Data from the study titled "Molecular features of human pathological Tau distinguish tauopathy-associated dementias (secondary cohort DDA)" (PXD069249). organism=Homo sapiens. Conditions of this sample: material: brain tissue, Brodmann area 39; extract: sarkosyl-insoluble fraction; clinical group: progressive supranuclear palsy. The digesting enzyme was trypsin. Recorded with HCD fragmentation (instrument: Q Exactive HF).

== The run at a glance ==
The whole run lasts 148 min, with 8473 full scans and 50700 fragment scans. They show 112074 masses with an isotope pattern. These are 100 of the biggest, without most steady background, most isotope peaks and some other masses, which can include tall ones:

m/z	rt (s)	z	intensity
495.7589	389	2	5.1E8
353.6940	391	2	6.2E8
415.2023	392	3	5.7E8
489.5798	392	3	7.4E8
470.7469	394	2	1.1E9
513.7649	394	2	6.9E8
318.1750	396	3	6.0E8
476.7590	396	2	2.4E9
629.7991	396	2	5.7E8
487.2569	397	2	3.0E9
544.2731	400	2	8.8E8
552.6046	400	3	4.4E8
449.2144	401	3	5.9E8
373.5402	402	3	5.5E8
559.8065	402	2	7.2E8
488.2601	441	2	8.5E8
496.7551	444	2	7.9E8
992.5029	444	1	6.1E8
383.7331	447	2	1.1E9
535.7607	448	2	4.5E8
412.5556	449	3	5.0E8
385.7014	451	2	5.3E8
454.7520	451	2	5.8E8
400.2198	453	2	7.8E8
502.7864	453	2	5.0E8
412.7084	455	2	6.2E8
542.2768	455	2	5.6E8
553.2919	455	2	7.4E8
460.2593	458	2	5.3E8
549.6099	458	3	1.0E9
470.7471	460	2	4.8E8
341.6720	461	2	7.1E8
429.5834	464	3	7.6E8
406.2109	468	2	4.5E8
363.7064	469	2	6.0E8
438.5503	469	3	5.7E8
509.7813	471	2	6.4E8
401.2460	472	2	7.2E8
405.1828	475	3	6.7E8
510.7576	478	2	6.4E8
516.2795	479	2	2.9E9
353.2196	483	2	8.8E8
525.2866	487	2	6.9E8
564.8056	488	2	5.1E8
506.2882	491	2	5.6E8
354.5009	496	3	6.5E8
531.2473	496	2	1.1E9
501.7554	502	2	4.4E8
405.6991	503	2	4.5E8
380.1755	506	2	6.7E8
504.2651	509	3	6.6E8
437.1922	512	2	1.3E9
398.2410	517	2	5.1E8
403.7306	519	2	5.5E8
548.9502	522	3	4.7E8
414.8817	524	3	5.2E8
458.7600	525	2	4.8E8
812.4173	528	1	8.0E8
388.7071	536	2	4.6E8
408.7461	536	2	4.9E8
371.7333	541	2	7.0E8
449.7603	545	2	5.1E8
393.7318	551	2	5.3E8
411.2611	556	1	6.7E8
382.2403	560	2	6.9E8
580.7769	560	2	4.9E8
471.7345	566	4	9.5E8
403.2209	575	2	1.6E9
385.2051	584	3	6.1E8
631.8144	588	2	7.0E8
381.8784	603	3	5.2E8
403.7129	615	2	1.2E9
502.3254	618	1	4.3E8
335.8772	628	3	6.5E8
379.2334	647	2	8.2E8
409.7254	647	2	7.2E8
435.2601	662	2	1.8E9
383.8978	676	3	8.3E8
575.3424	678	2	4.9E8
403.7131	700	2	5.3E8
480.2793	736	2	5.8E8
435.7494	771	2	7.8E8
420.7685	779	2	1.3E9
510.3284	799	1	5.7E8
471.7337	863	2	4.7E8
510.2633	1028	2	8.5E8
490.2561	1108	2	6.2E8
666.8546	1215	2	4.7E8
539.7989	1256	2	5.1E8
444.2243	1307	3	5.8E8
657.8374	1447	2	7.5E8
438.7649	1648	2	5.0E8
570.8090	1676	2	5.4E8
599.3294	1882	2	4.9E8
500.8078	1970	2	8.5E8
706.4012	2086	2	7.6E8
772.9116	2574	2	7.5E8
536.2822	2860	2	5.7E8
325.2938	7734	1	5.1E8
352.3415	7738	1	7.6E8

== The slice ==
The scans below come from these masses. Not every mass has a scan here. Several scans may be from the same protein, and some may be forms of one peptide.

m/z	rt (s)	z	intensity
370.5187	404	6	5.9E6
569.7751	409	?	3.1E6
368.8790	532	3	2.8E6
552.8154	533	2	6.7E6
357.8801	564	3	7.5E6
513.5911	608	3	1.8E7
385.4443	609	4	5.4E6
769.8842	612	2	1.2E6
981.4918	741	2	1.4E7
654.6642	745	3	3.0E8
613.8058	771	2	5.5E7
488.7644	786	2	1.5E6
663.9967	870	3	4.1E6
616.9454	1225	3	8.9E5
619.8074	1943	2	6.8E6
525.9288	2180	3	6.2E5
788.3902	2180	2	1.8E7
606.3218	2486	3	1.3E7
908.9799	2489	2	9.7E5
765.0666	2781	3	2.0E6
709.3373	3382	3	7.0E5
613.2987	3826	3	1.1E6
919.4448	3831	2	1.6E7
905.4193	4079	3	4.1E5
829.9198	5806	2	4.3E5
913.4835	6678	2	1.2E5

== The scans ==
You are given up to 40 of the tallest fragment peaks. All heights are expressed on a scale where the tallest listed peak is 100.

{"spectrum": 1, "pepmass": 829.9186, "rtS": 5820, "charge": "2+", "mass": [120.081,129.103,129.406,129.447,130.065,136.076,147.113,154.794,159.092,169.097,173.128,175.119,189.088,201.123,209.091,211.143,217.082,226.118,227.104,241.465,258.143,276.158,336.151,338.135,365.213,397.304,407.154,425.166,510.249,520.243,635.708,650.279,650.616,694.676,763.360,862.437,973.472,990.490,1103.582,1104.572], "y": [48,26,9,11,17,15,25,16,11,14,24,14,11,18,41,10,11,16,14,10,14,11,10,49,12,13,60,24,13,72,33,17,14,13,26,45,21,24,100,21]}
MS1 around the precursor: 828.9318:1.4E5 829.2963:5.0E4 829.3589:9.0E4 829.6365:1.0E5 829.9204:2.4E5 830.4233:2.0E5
Candidate peptides:
* EPESILQVLS[+27.9949]QMEK (prob. 85%)
* something else (prob. 15%)
Source protein: Aspartate aminotransferase, cytoplasmic (GOT1, P17174)
What each peak is: y1-H2O = 129.103, y1 = 147.113, int. SI-CO = 173.128, int. ES-CO = 189.088, int. SI = 201.123, b2-H2O = 209.091, int. ES = 217.082, b2 = 227.104, y2-H2O = 258.143, y2 = 276.158, b3-H2O = 338.135, b4-H2O = 425.166, y5 = 650.279, y6 = 763.360, y7 = 862.437, y8-NH3 = 973.472, y8 = 990.490, y9 = 1103.582

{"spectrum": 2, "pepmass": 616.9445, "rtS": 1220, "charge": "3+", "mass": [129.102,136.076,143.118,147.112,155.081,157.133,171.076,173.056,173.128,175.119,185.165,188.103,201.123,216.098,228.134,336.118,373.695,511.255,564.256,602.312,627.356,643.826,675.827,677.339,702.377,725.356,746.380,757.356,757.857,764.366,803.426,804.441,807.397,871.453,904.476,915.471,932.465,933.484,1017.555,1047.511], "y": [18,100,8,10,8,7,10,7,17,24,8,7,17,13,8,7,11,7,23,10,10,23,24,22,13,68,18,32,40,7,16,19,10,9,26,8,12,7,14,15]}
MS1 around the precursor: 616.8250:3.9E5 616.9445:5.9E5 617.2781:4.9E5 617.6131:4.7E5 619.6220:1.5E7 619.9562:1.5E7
Candidate peptides:
* DGYYM[+15.9949]RPC[+71.0371]VLTNC[+71.0371]R (prob. 99%)
Source protein: 4-trimethylaminobutyraldehyde dehydrogenase (ALDH9A1, P49189)
What each peak is: imm Y = 136.076, b2 = 173.056, y1 = 175.119, b3 = 336.118, y4 = 564.256, y9^2 = 602.312, y10-CH4SO^2 = 643.826, y10^2 = 675.827, y5 = 677.339, y11-CH4SO^2 = 725.356, y11^2 = 757.356, y11^2 13C = 757.857, y8 = 1047.511
Likely co-fragmented peptide: NTLTTGVEEIR [z=2] - b2 = 216.098, y6 = 702.377, y7 = 803.426, y8 = 904.476, y9 = 1017.555

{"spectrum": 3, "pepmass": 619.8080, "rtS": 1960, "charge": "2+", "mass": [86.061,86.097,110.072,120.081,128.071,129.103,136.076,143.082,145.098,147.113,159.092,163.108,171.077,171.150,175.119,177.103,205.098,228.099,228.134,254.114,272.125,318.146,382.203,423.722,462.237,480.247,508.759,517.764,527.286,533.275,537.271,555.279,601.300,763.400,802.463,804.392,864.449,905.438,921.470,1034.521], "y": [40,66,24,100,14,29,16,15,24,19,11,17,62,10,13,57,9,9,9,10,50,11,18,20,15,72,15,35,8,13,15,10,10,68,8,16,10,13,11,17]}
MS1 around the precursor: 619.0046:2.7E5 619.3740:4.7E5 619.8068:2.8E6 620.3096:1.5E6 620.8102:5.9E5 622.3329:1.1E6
Candidate peptides:
* VSFTGS[+27.9949]VPTGMK (prob. 40%)
* something else (prob. 60%)
Source protein: 4-trimethylaminobutyraldehyde dehydrogenase (ALDH9A1, P49189), if the peptide is right
What each peak is: imm F = 120.081, y1-H2O = 129.103, y1 = 147.113, y3-NH3 = 318.146, y5 = 533.275, y8 = 804.392, y9 = 905.438

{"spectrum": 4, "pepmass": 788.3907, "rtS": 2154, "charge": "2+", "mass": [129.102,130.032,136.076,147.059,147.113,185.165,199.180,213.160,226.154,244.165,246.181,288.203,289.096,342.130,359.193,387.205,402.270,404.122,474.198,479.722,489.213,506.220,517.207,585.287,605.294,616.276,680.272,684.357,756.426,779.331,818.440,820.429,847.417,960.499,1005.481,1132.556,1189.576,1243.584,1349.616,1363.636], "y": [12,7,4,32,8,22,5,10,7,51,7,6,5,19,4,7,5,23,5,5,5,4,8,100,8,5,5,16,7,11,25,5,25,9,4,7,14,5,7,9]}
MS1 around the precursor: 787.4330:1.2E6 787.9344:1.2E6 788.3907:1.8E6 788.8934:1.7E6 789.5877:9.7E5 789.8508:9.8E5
Candidate peptides:
* VLC[+71.0371]GGDIYVPEDPK (prob. 99%)
Source protein: 4-trimethylaminobutyraldehyde dehydrogenase (ALDH9A1, P49189)
What each peak is: y1-H2O = 129.102, imm Y = 136.076, y1 = 147.113, a2 = 185.165, b2 = 213.160, y2-H2O = 226.154, y2 = 244.165, int. C[+71.0371]GG = 289.096, int. PED = 342.130, y3 = 359.193, b3 = 387.205, int. C[+71.0371]GGD = 404.122, y5 = 585.287, b6 = 616.276, y6 = 684.357, y7 = 847.417, y8 = 960.499, y10 = 1132.556, y11 = 1189.576

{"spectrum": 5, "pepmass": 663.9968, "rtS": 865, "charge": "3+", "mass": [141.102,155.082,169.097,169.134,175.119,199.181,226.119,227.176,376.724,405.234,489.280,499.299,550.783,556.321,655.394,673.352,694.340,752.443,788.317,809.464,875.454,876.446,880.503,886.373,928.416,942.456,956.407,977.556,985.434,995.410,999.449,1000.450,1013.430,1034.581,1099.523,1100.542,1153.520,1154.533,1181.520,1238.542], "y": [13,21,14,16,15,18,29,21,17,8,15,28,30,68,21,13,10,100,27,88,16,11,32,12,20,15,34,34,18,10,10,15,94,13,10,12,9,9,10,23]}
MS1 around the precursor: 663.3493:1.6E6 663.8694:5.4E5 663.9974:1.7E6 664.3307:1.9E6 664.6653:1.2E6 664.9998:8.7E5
Candidate peptides:
* S[+27.9949]GDRGETGPAGPAGPVGPVGAR (prob. 25%)
* SGDRGET[+27.9949]GPAGPAGPVGPVGAR (prob. 10%)
* something else (prob. 65%)
The doubt is over which residue is modified.
Source protein: Collagen alpha-1(I) chain (COL1A1, P02452), if the peptide is right
What each peak is (first sequence): int. PA-CO = 141.102, int. GP = 155.082, int. PA = 169.097, y1 = 175.119, int. GPA = 226.119, y8^2 = 376.724, y9^2 = 405.234, y11^2 = 489.280, y5 = 499.299, y6 = 556.321, y7 = 655.394, y8 = 752.443, b8 = 788.317, y9 = 809.464, y10 = 880.503, a10 = 928.416, b10 = 956.407, y11 = 977.556, a11 = 985.434, b11-H2O = 995.410, b11 = 1013.430, y12 = 1034.581, a13 = 1153.520, a13 13C = 1154.533, b13 = 1181.520, b14 = 1238.542

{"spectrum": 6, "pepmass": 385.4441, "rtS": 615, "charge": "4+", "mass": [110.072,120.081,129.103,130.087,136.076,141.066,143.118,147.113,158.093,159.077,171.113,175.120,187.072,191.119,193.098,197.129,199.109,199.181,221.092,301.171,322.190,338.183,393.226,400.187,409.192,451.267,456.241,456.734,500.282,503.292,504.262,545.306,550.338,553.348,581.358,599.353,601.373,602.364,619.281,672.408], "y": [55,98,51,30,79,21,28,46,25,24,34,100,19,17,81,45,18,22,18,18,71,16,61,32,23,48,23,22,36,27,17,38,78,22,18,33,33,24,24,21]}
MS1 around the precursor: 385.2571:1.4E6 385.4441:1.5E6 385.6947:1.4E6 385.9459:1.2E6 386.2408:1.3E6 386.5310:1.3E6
Candidate peptides:
* VC[+71.0371]HAHPTLSEAFR (prob. 90%)
Source protein: Dihydrolipoyl dehydrogenase, mitochondrial (DLD, P09622)
What each peak is: imm H = 110.072, imm F = 120.081, y1-NH3 = 158.093, y1 = 175.120, y2 = 322.190, y3 = 393.226, b7-H2O^2 = 400.187, b7^2 = 409.192, b8-H2O^2 = 456.734, y4-H2O = 504.262, b5 = 619.281

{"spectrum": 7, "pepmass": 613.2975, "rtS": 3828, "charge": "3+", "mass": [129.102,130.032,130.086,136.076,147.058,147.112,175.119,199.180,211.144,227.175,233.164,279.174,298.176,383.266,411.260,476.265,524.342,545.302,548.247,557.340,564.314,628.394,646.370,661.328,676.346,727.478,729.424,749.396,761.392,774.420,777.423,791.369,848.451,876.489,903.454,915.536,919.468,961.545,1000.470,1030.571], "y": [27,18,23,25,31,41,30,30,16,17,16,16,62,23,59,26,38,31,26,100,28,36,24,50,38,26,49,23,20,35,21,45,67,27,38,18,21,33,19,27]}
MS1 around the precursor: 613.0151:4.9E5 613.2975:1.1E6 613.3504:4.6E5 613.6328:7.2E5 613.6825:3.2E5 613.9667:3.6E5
Candidate peptides:
* SPLIIFSDC[+71.0371]DMNNAVK (prob. 90%)
Source protein: 4-trimethylaminobutyraldehyde dehydrogenase (ALDH9A1, P49189)
What each peak is: y1-H2O = 129.102, y1-NH3 = 130.086, y1 = 147.112, b3 = 298.176, a4 = 383.266, b4 = 411.260, b5 = 524.342, y5 = 545.302, y6 = 676.346, y7 = 791.369

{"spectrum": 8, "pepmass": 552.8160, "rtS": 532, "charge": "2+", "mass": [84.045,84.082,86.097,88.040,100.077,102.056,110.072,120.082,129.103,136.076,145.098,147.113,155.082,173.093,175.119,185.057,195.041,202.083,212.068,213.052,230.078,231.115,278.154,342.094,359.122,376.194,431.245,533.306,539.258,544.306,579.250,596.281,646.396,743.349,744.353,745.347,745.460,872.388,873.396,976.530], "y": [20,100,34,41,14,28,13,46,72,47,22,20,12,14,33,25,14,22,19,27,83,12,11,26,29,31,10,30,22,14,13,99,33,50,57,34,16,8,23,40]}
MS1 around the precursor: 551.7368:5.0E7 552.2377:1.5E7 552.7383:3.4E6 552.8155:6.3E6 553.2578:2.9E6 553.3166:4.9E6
Candidate peptides:
* KGC[+71.0371]VITISGR (prob. 99%)
Source protein: Cytosolic acyl coenzyme A thioester hydrolase (ACOT7, O00154)
What each peak is: imm K-NH3 = 84.082, imm L/I = 86.097, y1 = 175.119, b5-NH3^2 = 278.154, y5 = 533.306, p-NH3^2 = 544.306, y6 = 646.396, y7 = 745.460, y9 = 976.530

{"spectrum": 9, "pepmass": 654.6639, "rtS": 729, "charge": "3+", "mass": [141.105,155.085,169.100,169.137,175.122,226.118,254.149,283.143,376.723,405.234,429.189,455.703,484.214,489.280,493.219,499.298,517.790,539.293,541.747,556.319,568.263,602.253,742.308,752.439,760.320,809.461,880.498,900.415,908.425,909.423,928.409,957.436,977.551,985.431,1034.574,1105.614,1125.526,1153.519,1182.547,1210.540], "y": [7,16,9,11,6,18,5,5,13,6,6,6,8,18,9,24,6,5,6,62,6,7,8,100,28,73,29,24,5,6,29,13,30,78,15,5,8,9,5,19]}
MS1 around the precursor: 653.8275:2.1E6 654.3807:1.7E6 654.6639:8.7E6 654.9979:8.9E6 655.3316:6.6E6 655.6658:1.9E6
Candidate peptides:
* SGDRGETGPAGPAGPVGPVGAR (prob. 99%)
Source protein: Collagen alpha-1(I) chain (COL1A1, P02452)
What each peak is: int. GPA = 226.118, int. GPV = 254.149, y8^2 = 376.723, y9^2 = 405.234, b9^2 = 429.189, b10-H2O^2 = 455.703, b11-H2O^2 = 484.214, y11^2 = 489.280, b11^2 = 493.219, y5 = 499.298, y12^2 = 517.790, y6-NH3 = 539.293, b12^2 = 541.747, y6 = 556.319, b13-H2O^2 = 568.263, b6 = 602.253, b8-H2O = 742.308, y8 = 752.439, b8 = 760.320, y9 = 809.461, y10 = 880.498, a10 = 900.415, b10 = 928.409, a11 = 957.436, y11 = 977.551, b11 = 985.431, y12 = 1034.574, y13 = 1105.614, a13 = 1125.526, b13 = 1153.519, a14 = 1182.547, b14 = 1210.540

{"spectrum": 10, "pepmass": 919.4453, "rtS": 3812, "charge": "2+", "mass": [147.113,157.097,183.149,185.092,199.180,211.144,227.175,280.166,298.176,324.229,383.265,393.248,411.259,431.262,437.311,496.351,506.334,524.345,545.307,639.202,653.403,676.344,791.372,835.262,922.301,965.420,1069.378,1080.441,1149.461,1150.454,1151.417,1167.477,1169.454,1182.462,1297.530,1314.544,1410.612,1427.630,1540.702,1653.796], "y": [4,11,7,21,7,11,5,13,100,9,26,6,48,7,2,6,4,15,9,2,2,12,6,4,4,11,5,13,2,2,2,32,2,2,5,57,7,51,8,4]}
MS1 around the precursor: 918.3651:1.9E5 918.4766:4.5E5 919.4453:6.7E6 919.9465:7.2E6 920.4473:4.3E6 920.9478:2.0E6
Same neutral mass as scan 7, in a different charge state and at about the same time. The peaks in common include scan 7's b3, b4, b5, y1, y5, y6 and y7.
Candidate peptides:
* SPLIIFSDC[+71.0371]DMNNAVK (prob. 99%)
Source protein: 4-trimethylaminobutyraldehyde dehydrogenase (ALDH9A1, P49189)
What each peak is: y1 = 147.113, a2 = 157.097, int. PL-CO = 183.149, b2 = 185.092, int. LI-CO = 199.180, int. PL = 211.144, int. LI = 227.175, b3-H2O = 280.166, b3 = 298.176, int. PLI = 324.229, a4 = 383.265, b4-H2O = 393.248, b4 = 411.259, y4 = 431.262, int. PLII = 437.311, a5 = 496.351, b5-H2O = 506.334, b5 = 524.345, y5 = 545.307, b6-H2O = 653.403, y6 = 676.344, y7 = 791.372, y8 = 965.420, y9 = 1080.441, y10-H2O = 1149.461, y10-NH3 = 1150.454, y10 = 1167.477, y11-NH3 = 1297.530, y11 = 1314.544, y12-NH3 = 1410.612, y12 = 1427.630, y13 = 1540.702, y14 = 1653.796

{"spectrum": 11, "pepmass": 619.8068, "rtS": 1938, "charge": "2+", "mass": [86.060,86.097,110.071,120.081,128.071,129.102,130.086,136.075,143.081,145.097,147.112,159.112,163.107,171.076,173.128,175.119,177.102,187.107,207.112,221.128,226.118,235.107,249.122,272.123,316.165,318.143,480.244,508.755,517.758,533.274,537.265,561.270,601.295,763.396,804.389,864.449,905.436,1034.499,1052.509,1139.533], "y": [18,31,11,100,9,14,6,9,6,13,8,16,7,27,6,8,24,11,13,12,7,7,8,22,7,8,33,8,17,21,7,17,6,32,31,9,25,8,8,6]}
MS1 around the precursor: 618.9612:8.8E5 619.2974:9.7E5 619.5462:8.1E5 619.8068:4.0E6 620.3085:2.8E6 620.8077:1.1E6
Candidate peptides:
* VSFTGS[+27.9949]VPTGMK (prob. 60%)
* VSFTGSVPT[+27.9949]GMK (prob. 20%)
* something else (prob. 20%)
The doubt is over which residue is modified.
Source protein: 4-trimethylaminobutyraldehyde dehydrogenase (ALDH9A1, P49189)
What each peak is (first sequence): imm F = 120.081, y1-H2O = 129.102, y1-NH3 = 130.086, y1 = 147.112, a2 = 159.112, b2 = 187.107, int. SF-CO = 207.112, int. FT-CO = 221.128, int. SF = 235.107, int. FT = 249.122, int. GS[+27.9949]V = 272.123, b3-H2O = 316.165, y5 = 533.274, y11-H2O^2 = 561.270, y8 = 804.389, y9 = 905.436, y10-H2O = 1034.499, y10 = 1052.509, y11 = 1139.533

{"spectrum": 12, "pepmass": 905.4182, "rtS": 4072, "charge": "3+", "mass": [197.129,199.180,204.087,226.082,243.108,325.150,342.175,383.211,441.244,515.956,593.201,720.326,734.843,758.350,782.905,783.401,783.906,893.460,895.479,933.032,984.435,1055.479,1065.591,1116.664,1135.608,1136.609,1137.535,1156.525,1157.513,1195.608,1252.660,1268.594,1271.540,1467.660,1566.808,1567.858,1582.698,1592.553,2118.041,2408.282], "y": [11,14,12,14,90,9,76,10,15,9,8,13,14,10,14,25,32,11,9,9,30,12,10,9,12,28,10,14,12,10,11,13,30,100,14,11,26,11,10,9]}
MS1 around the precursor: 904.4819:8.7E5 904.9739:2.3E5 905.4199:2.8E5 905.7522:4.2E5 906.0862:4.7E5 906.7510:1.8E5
Candidate peptides:
* NQVVLTMTNMDPVDTATYYC[+71.0371]AHR (prob. 99%)
Source protein: Immunoglobulin heavy variable 2-5 (IGHV2-5, P01817)
What each peak is: int. PV = 197.129, b2-NH3 = 226.082, b2 = 243.108, b3-NH3 = 325.150, b3 = 342.175, y3 = 383.211, b4 = 441.244, y5 = 720.326, y7 = 984.435, y8 = 1055.479, y9 = 1156.525, y10 = 1271.540, y12 = 1467.660, y13 = 1582.698

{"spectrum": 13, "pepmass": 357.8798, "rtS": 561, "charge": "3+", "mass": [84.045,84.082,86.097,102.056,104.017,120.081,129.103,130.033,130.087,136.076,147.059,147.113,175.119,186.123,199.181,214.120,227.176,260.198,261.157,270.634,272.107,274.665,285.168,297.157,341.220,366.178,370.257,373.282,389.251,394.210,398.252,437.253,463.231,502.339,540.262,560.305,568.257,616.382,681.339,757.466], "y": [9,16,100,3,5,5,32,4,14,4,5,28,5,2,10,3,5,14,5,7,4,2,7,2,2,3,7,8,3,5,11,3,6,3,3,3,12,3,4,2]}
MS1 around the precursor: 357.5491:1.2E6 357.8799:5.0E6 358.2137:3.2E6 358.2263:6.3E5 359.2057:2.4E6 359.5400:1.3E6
Candidate peptides:
* EGKPC[+71.0371]IIIK (prob. 99%)
Source protein: Sodium/potassium-transporting ATPase subunit beta-1 (ATP1B1, P05026)
What each peak is: imm E-H2O = 84.045, imm K-NH3 = 84.082, imm L/I = 86.097, a1 = 102.056, y1-H2O = 129.103, y1-NH3 = 130.087, y1 = 147.113, int. GK = 186.123, int. II-CO = 199.181, int. II = 227.176, y2 = 260.198, int. PC[+71.0371] = 272.107, b3-H2O = 297.157, y3 = 373.282, b4-H2O = 394.210, b5-H2O = 568.257, b6-H2O = 681.339, y6 = 757.466

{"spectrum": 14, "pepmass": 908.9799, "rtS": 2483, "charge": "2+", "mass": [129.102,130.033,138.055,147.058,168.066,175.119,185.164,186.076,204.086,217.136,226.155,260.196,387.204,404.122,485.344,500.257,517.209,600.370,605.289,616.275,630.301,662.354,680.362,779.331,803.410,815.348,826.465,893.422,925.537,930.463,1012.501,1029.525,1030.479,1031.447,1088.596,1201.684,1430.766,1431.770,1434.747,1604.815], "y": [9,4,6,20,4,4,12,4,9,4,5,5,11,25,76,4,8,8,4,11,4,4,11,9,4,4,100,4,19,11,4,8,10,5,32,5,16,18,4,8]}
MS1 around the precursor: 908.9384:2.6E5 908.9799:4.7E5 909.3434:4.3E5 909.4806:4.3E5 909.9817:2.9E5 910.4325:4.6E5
Compared with scan 4, the neutral mass is about 241.18 Da heavier. The peaks in common include that scan's b3 and b6. Shifted by that mass: scan 4's y2 to 485.344 (y4 here), y3 to 600.370 (y5 here), y5 to 826.465 (y7 here), y6 to 925.537 (y8 here), y7 to 1088.596 (y9 here).
Candidate peptides:
* VLC[+71.0371]GGDIYVPEDPKLK (prob. 99%)
Source protein: 4-trimethylaminobutyraldehyde dehydrogenase (ALDH9A1, P49189)
What each peak is: y1-H2O = 129.102, a2 = 185.164, int. PK = 226.155, y2 = 260.196, b3 = 387.204, int. C[+71.0371]GGD = 404.122, y4 = 485.344, y5 = 600.370, b6 = 616.275, int. PEDPKL = 680.362, y7 = 826.465, y8 = 925.537, y9 = 1088.596, y10 = 1201.684, y13 = 1430.766, y13 13C = 1431.770, y14 = 1604.815

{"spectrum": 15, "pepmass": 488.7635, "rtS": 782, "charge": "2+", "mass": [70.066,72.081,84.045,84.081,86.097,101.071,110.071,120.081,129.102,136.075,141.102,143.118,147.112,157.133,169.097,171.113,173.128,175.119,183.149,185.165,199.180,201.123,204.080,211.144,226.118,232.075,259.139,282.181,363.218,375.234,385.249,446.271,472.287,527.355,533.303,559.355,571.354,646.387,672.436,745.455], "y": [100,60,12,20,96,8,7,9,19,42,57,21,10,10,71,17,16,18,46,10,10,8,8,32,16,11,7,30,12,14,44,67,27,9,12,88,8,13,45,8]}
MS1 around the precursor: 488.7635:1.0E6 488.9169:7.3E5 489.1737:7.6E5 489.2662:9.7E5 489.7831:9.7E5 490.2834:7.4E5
Against scan 8, this peptide measures about 128.11 Da lighter. Recurring here: that scan's y1, y5, y6 and y7.
Candidate peptides:
* GC[+71.0371]VITISGR (prob. 90%)
Source protein: Cytosolic acyl coenzyme A thioester hydrolase (ACOT7, O00154)
What each peak is: imm V = 72.081, imm L/I = 86.097, y1 = 175.119, a2 = 204.080, b2 = 232.075, y5 = 533.303, y6 = 646.387, y7 = 745.455

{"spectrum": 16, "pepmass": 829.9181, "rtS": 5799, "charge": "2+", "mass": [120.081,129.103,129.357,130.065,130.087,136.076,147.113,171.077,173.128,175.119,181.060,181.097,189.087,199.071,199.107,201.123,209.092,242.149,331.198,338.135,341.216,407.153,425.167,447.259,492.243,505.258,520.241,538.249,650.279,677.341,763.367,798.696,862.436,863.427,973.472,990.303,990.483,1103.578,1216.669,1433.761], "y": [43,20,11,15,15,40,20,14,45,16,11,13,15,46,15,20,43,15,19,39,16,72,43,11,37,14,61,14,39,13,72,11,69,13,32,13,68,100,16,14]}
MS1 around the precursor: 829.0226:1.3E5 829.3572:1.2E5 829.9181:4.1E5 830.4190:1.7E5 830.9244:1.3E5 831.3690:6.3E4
Same precursor as scan 1 and at about the same time. The peaks in common include scan 1's y1, y5, y6, y7 and y9.
Candidate peptides:
* EPESILQVLS[+27.9949]QMEK (prob. 85%)
* something else (prob. 15%)
Source protein: Aspartate aminotransferase, cytoplasmic (GOT1, P17174)
What each peak is: y1-H2O = 129.103, y1-NH3 = 130.087, y1 = 147.113, int. SI-CO = 173.128, a2 = 199.107, int. SI = 201.123, b2-H2O = 209.092, int. LQ = 242.149, b3-H2O = 338.135, int. LQV = 341.216, b4-H2O = 425.167, b5-H2O = 538.249, y5 = 650.279, y6 = 763.367, y7 = 862.436, y8-NH3 = 973.472, y9 = 1103.578, y10 = 1216.669

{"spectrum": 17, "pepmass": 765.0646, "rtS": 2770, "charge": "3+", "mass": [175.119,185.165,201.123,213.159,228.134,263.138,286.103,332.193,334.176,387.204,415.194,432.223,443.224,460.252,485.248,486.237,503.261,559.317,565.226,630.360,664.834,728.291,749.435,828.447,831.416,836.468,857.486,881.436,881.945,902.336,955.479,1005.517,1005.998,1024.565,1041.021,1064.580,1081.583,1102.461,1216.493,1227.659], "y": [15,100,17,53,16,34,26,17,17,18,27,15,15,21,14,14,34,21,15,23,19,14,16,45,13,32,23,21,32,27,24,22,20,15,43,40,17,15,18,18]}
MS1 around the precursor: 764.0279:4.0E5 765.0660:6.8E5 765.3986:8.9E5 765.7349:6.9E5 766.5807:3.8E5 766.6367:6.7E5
Candidate peptides:
* VIATFTC[+71.0371]SGEKEVNLAVQNAK (prob. 90%)
Source protein: 4-trimethylaminobutyraldehyde dehydrogenase (ALDH9A1, P49189)
What each peak is: a2 = 185.165, y2-NH3 = 201.123, b2 = 213.159, y3 = 332.193, y4-NH3 = 443.224, y4 = 460.252, y5 = 559.317, y6 = 630.360, y8 = 857.486, y16^2 = 881.436, y16^2 13C = 881.945, y18^2 = 1005.517, y19^2 = 1041.021

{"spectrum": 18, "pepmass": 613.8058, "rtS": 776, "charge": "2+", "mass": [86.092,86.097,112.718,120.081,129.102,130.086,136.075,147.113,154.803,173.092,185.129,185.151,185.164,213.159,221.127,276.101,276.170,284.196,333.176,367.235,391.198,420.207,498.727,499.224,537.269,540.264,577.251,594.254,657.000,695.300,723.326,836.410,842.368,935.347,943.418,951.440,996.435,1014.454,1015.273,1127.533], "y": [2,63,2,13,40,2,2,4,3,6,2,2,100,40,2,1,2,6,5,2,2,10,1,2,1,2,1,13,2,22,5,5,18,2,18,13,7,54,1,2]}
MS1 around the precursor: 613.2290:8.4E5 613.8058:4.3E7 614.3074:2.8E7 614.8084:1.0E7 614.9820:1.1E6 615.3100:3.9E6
Candidate peptides:
* VIATFTC[+71.0371]SGEK (prob. 99%)
Source protein: 4-trimethylaminobutyraldehyde dehydrogenase (ALDH9A1, P49189)
What each peak is: imm L/I = 86.097, imm F = 120.081, y1-H2O = 129.102, y1-NH3 = 130.086, y1 = 147.113, int. AT = 173.092, int. IA = 185.129, a2 = 185.164, b2 = 213.159, int. TC[+71.0371] = 276.101, b3 = 284.196, y3 = 333.176, b4-H2O = 367.235, y4 = 420.207, y9-H2O^2 = 498.727, y5 = 594.254, y6 = 695.300, y7 = 842.368, y8 = 943.418, y9-H2O = 996.435, y9 = 1014.454, y10 = 1127.533

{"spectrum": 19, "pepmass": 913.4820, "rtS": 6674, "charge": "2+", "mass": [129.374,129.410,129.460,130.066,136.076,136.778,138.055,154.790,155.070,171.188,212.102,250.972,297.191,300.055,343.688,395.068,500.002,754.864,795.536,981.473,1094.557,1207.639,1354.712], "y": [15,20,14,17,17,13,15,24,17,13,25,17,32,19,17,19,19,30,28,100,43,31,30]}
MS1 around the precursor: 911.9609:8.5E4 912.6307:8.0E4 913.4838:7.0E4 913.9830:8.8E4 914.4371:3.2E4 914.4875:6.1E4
Candidate peptides:
* GPGLFFILPC[+71.0371]TDSFIK (prob. 90%)
Source protein: Stomatin (STOM, P27105)
What each peak is: b3 = 212.102, y8 = 981.473, y9 = 1094.557, y10 = 1207.639, y11 = 1354.712

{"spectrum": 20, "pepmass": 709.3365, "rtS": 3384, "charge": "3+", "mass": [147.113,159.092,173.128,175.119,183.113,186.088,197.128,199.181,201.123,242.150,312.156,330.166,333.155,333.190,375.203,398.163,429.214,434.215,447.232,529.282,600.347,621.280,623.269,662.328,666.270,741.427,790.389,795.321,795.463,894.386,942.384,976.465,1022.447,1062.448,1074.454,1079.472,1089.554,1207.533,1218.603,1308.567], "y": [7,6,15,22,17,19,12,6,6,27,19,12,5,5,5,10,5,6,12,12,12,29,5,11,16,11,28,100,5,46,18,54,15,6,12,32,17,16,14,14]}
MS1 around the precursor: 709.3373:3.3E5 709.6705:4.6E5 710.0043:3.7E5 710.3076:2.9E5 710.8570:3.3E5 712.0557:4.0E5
Candidate peptides:
* GALMANFLTQGQVC[+71.0371]C[+71.0371]NGTR (prob. 99%)
Source protein: 4-trimethylaminobutyraldehyde dehydrogenase (ALDH9A1, P49189)
What each peak is: y1 = 175.119, int. AN = 186.088, b3 = 242.150, int. ANF = 333.155, y3 = 333.190, int. NFL = 375.203, y6^2 = 398.163, y4-H2O = 429.214, y4 = 447.232, y5 = 621.280, y6 = 795.321, y7 = 894.386, y8 = 1022.447, y9-NH3 = 1062.448, y9 = 1079.472, y10 = 1207.533, y11 = 1308.567

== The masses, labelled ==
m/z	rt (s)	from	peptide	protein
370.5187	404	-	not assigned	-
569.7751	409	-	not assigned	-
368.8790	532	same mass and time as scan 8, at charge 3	KGC[+71.0371]VITISGR	ACOT7
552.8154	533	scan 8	KGC[+71.0371]VITISGR	ACOT7
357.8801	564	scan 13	EGKPC[+71.0371]IIIK	ATP1B1
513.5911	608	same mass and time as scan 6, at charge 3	VC[+71.0371]HAHPTLSEAFR	DLD
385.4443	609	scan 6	VC[+71.0371]HAHPTLSEAFR	DLD
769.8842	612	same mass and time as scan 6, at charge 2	VC[+71.0371]HAHPTLSEAFR	DLD
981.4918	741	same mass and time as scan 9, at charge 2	SGDRGETGPAGPAGPVGPVGAR	COL1A1
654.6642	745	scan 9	SGDRGETGPAGPAGPVGPVGAR	COL1A1
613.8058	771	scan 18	VIATFTC[+71.0371]SGEK	ALDH9A1
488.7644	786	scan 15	GC[+71.0371]VITISGR	ACOT7
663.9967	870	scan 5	S[+27.9949]GDRGETGPAGPAGPVGPVGAR (only a guess)	COL1A1, if the peptide is right
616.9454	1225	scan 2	DGYYM[+15.9949]RPC[+71.0371]VLTNC[+71.0371]R	ALDH9A1
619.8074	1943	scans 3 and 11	VSFTGS[+27.9949]VPTGMK (site uncertain)	ALDH9A1
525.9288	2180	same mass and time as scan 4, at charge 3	VLC[+71.0371]GGDIYVPEDPK	ALDH9A1
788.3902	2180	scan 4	VLC[+71.0371]GGDIYVPEDPK	ALDH9A1
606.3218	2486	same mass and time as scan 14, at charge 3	VLC[+71.0371]GGDIYVPEDPKLK	ALDH9A1
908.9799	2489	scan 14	VLC[+71.0371]GGDIYVPEDPKLK	ALDH9A1
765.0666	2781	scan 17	VIATFTC[+71.0371]SGEKEVNLAVQNAK	ALDH9A1
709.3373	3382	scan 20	GALMANFLTQGQVC[+71.0371]C[+71.0371]NGTR	ALDH9A1
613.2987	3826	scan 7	SPLIIFSDC[+71.0371]DMNNAVK	ALDH9A1
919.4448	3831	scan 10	SPLIIFSDC[+71.0371]DMNNAVK	ALDH9A1
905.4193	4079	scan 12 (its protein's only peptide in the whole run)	NQVVLTMTNMDPVDTATYYC[+71.0371]AHR	IGHV2-5 (rests on one peptide)
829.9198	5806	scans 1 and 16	EPESILQVLS[+27.9949]QMEK	GOT1
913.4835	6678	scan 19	GPGLFFILPC[+71.0371]TDSFIK	STOM

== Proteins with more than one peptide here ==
- Scans 2, 4, 7, 10, 11, 14, 17, 18 and 20: 8 peptides of 4-trimethylaminobutyraldehyde dehydrogenase (ALDH9A1, P49189). These scans cover residues 39-59, 228-239, 259-293 and 353-382 of its 494 residues. Scan 3 may belong here too.
- Scans 8 and 15: 2 peptides of Cytosolic acyl coenzyme A thioester hydrolase (ACOT7, O00154). These scans cover residues 286-295 of its 380 residues.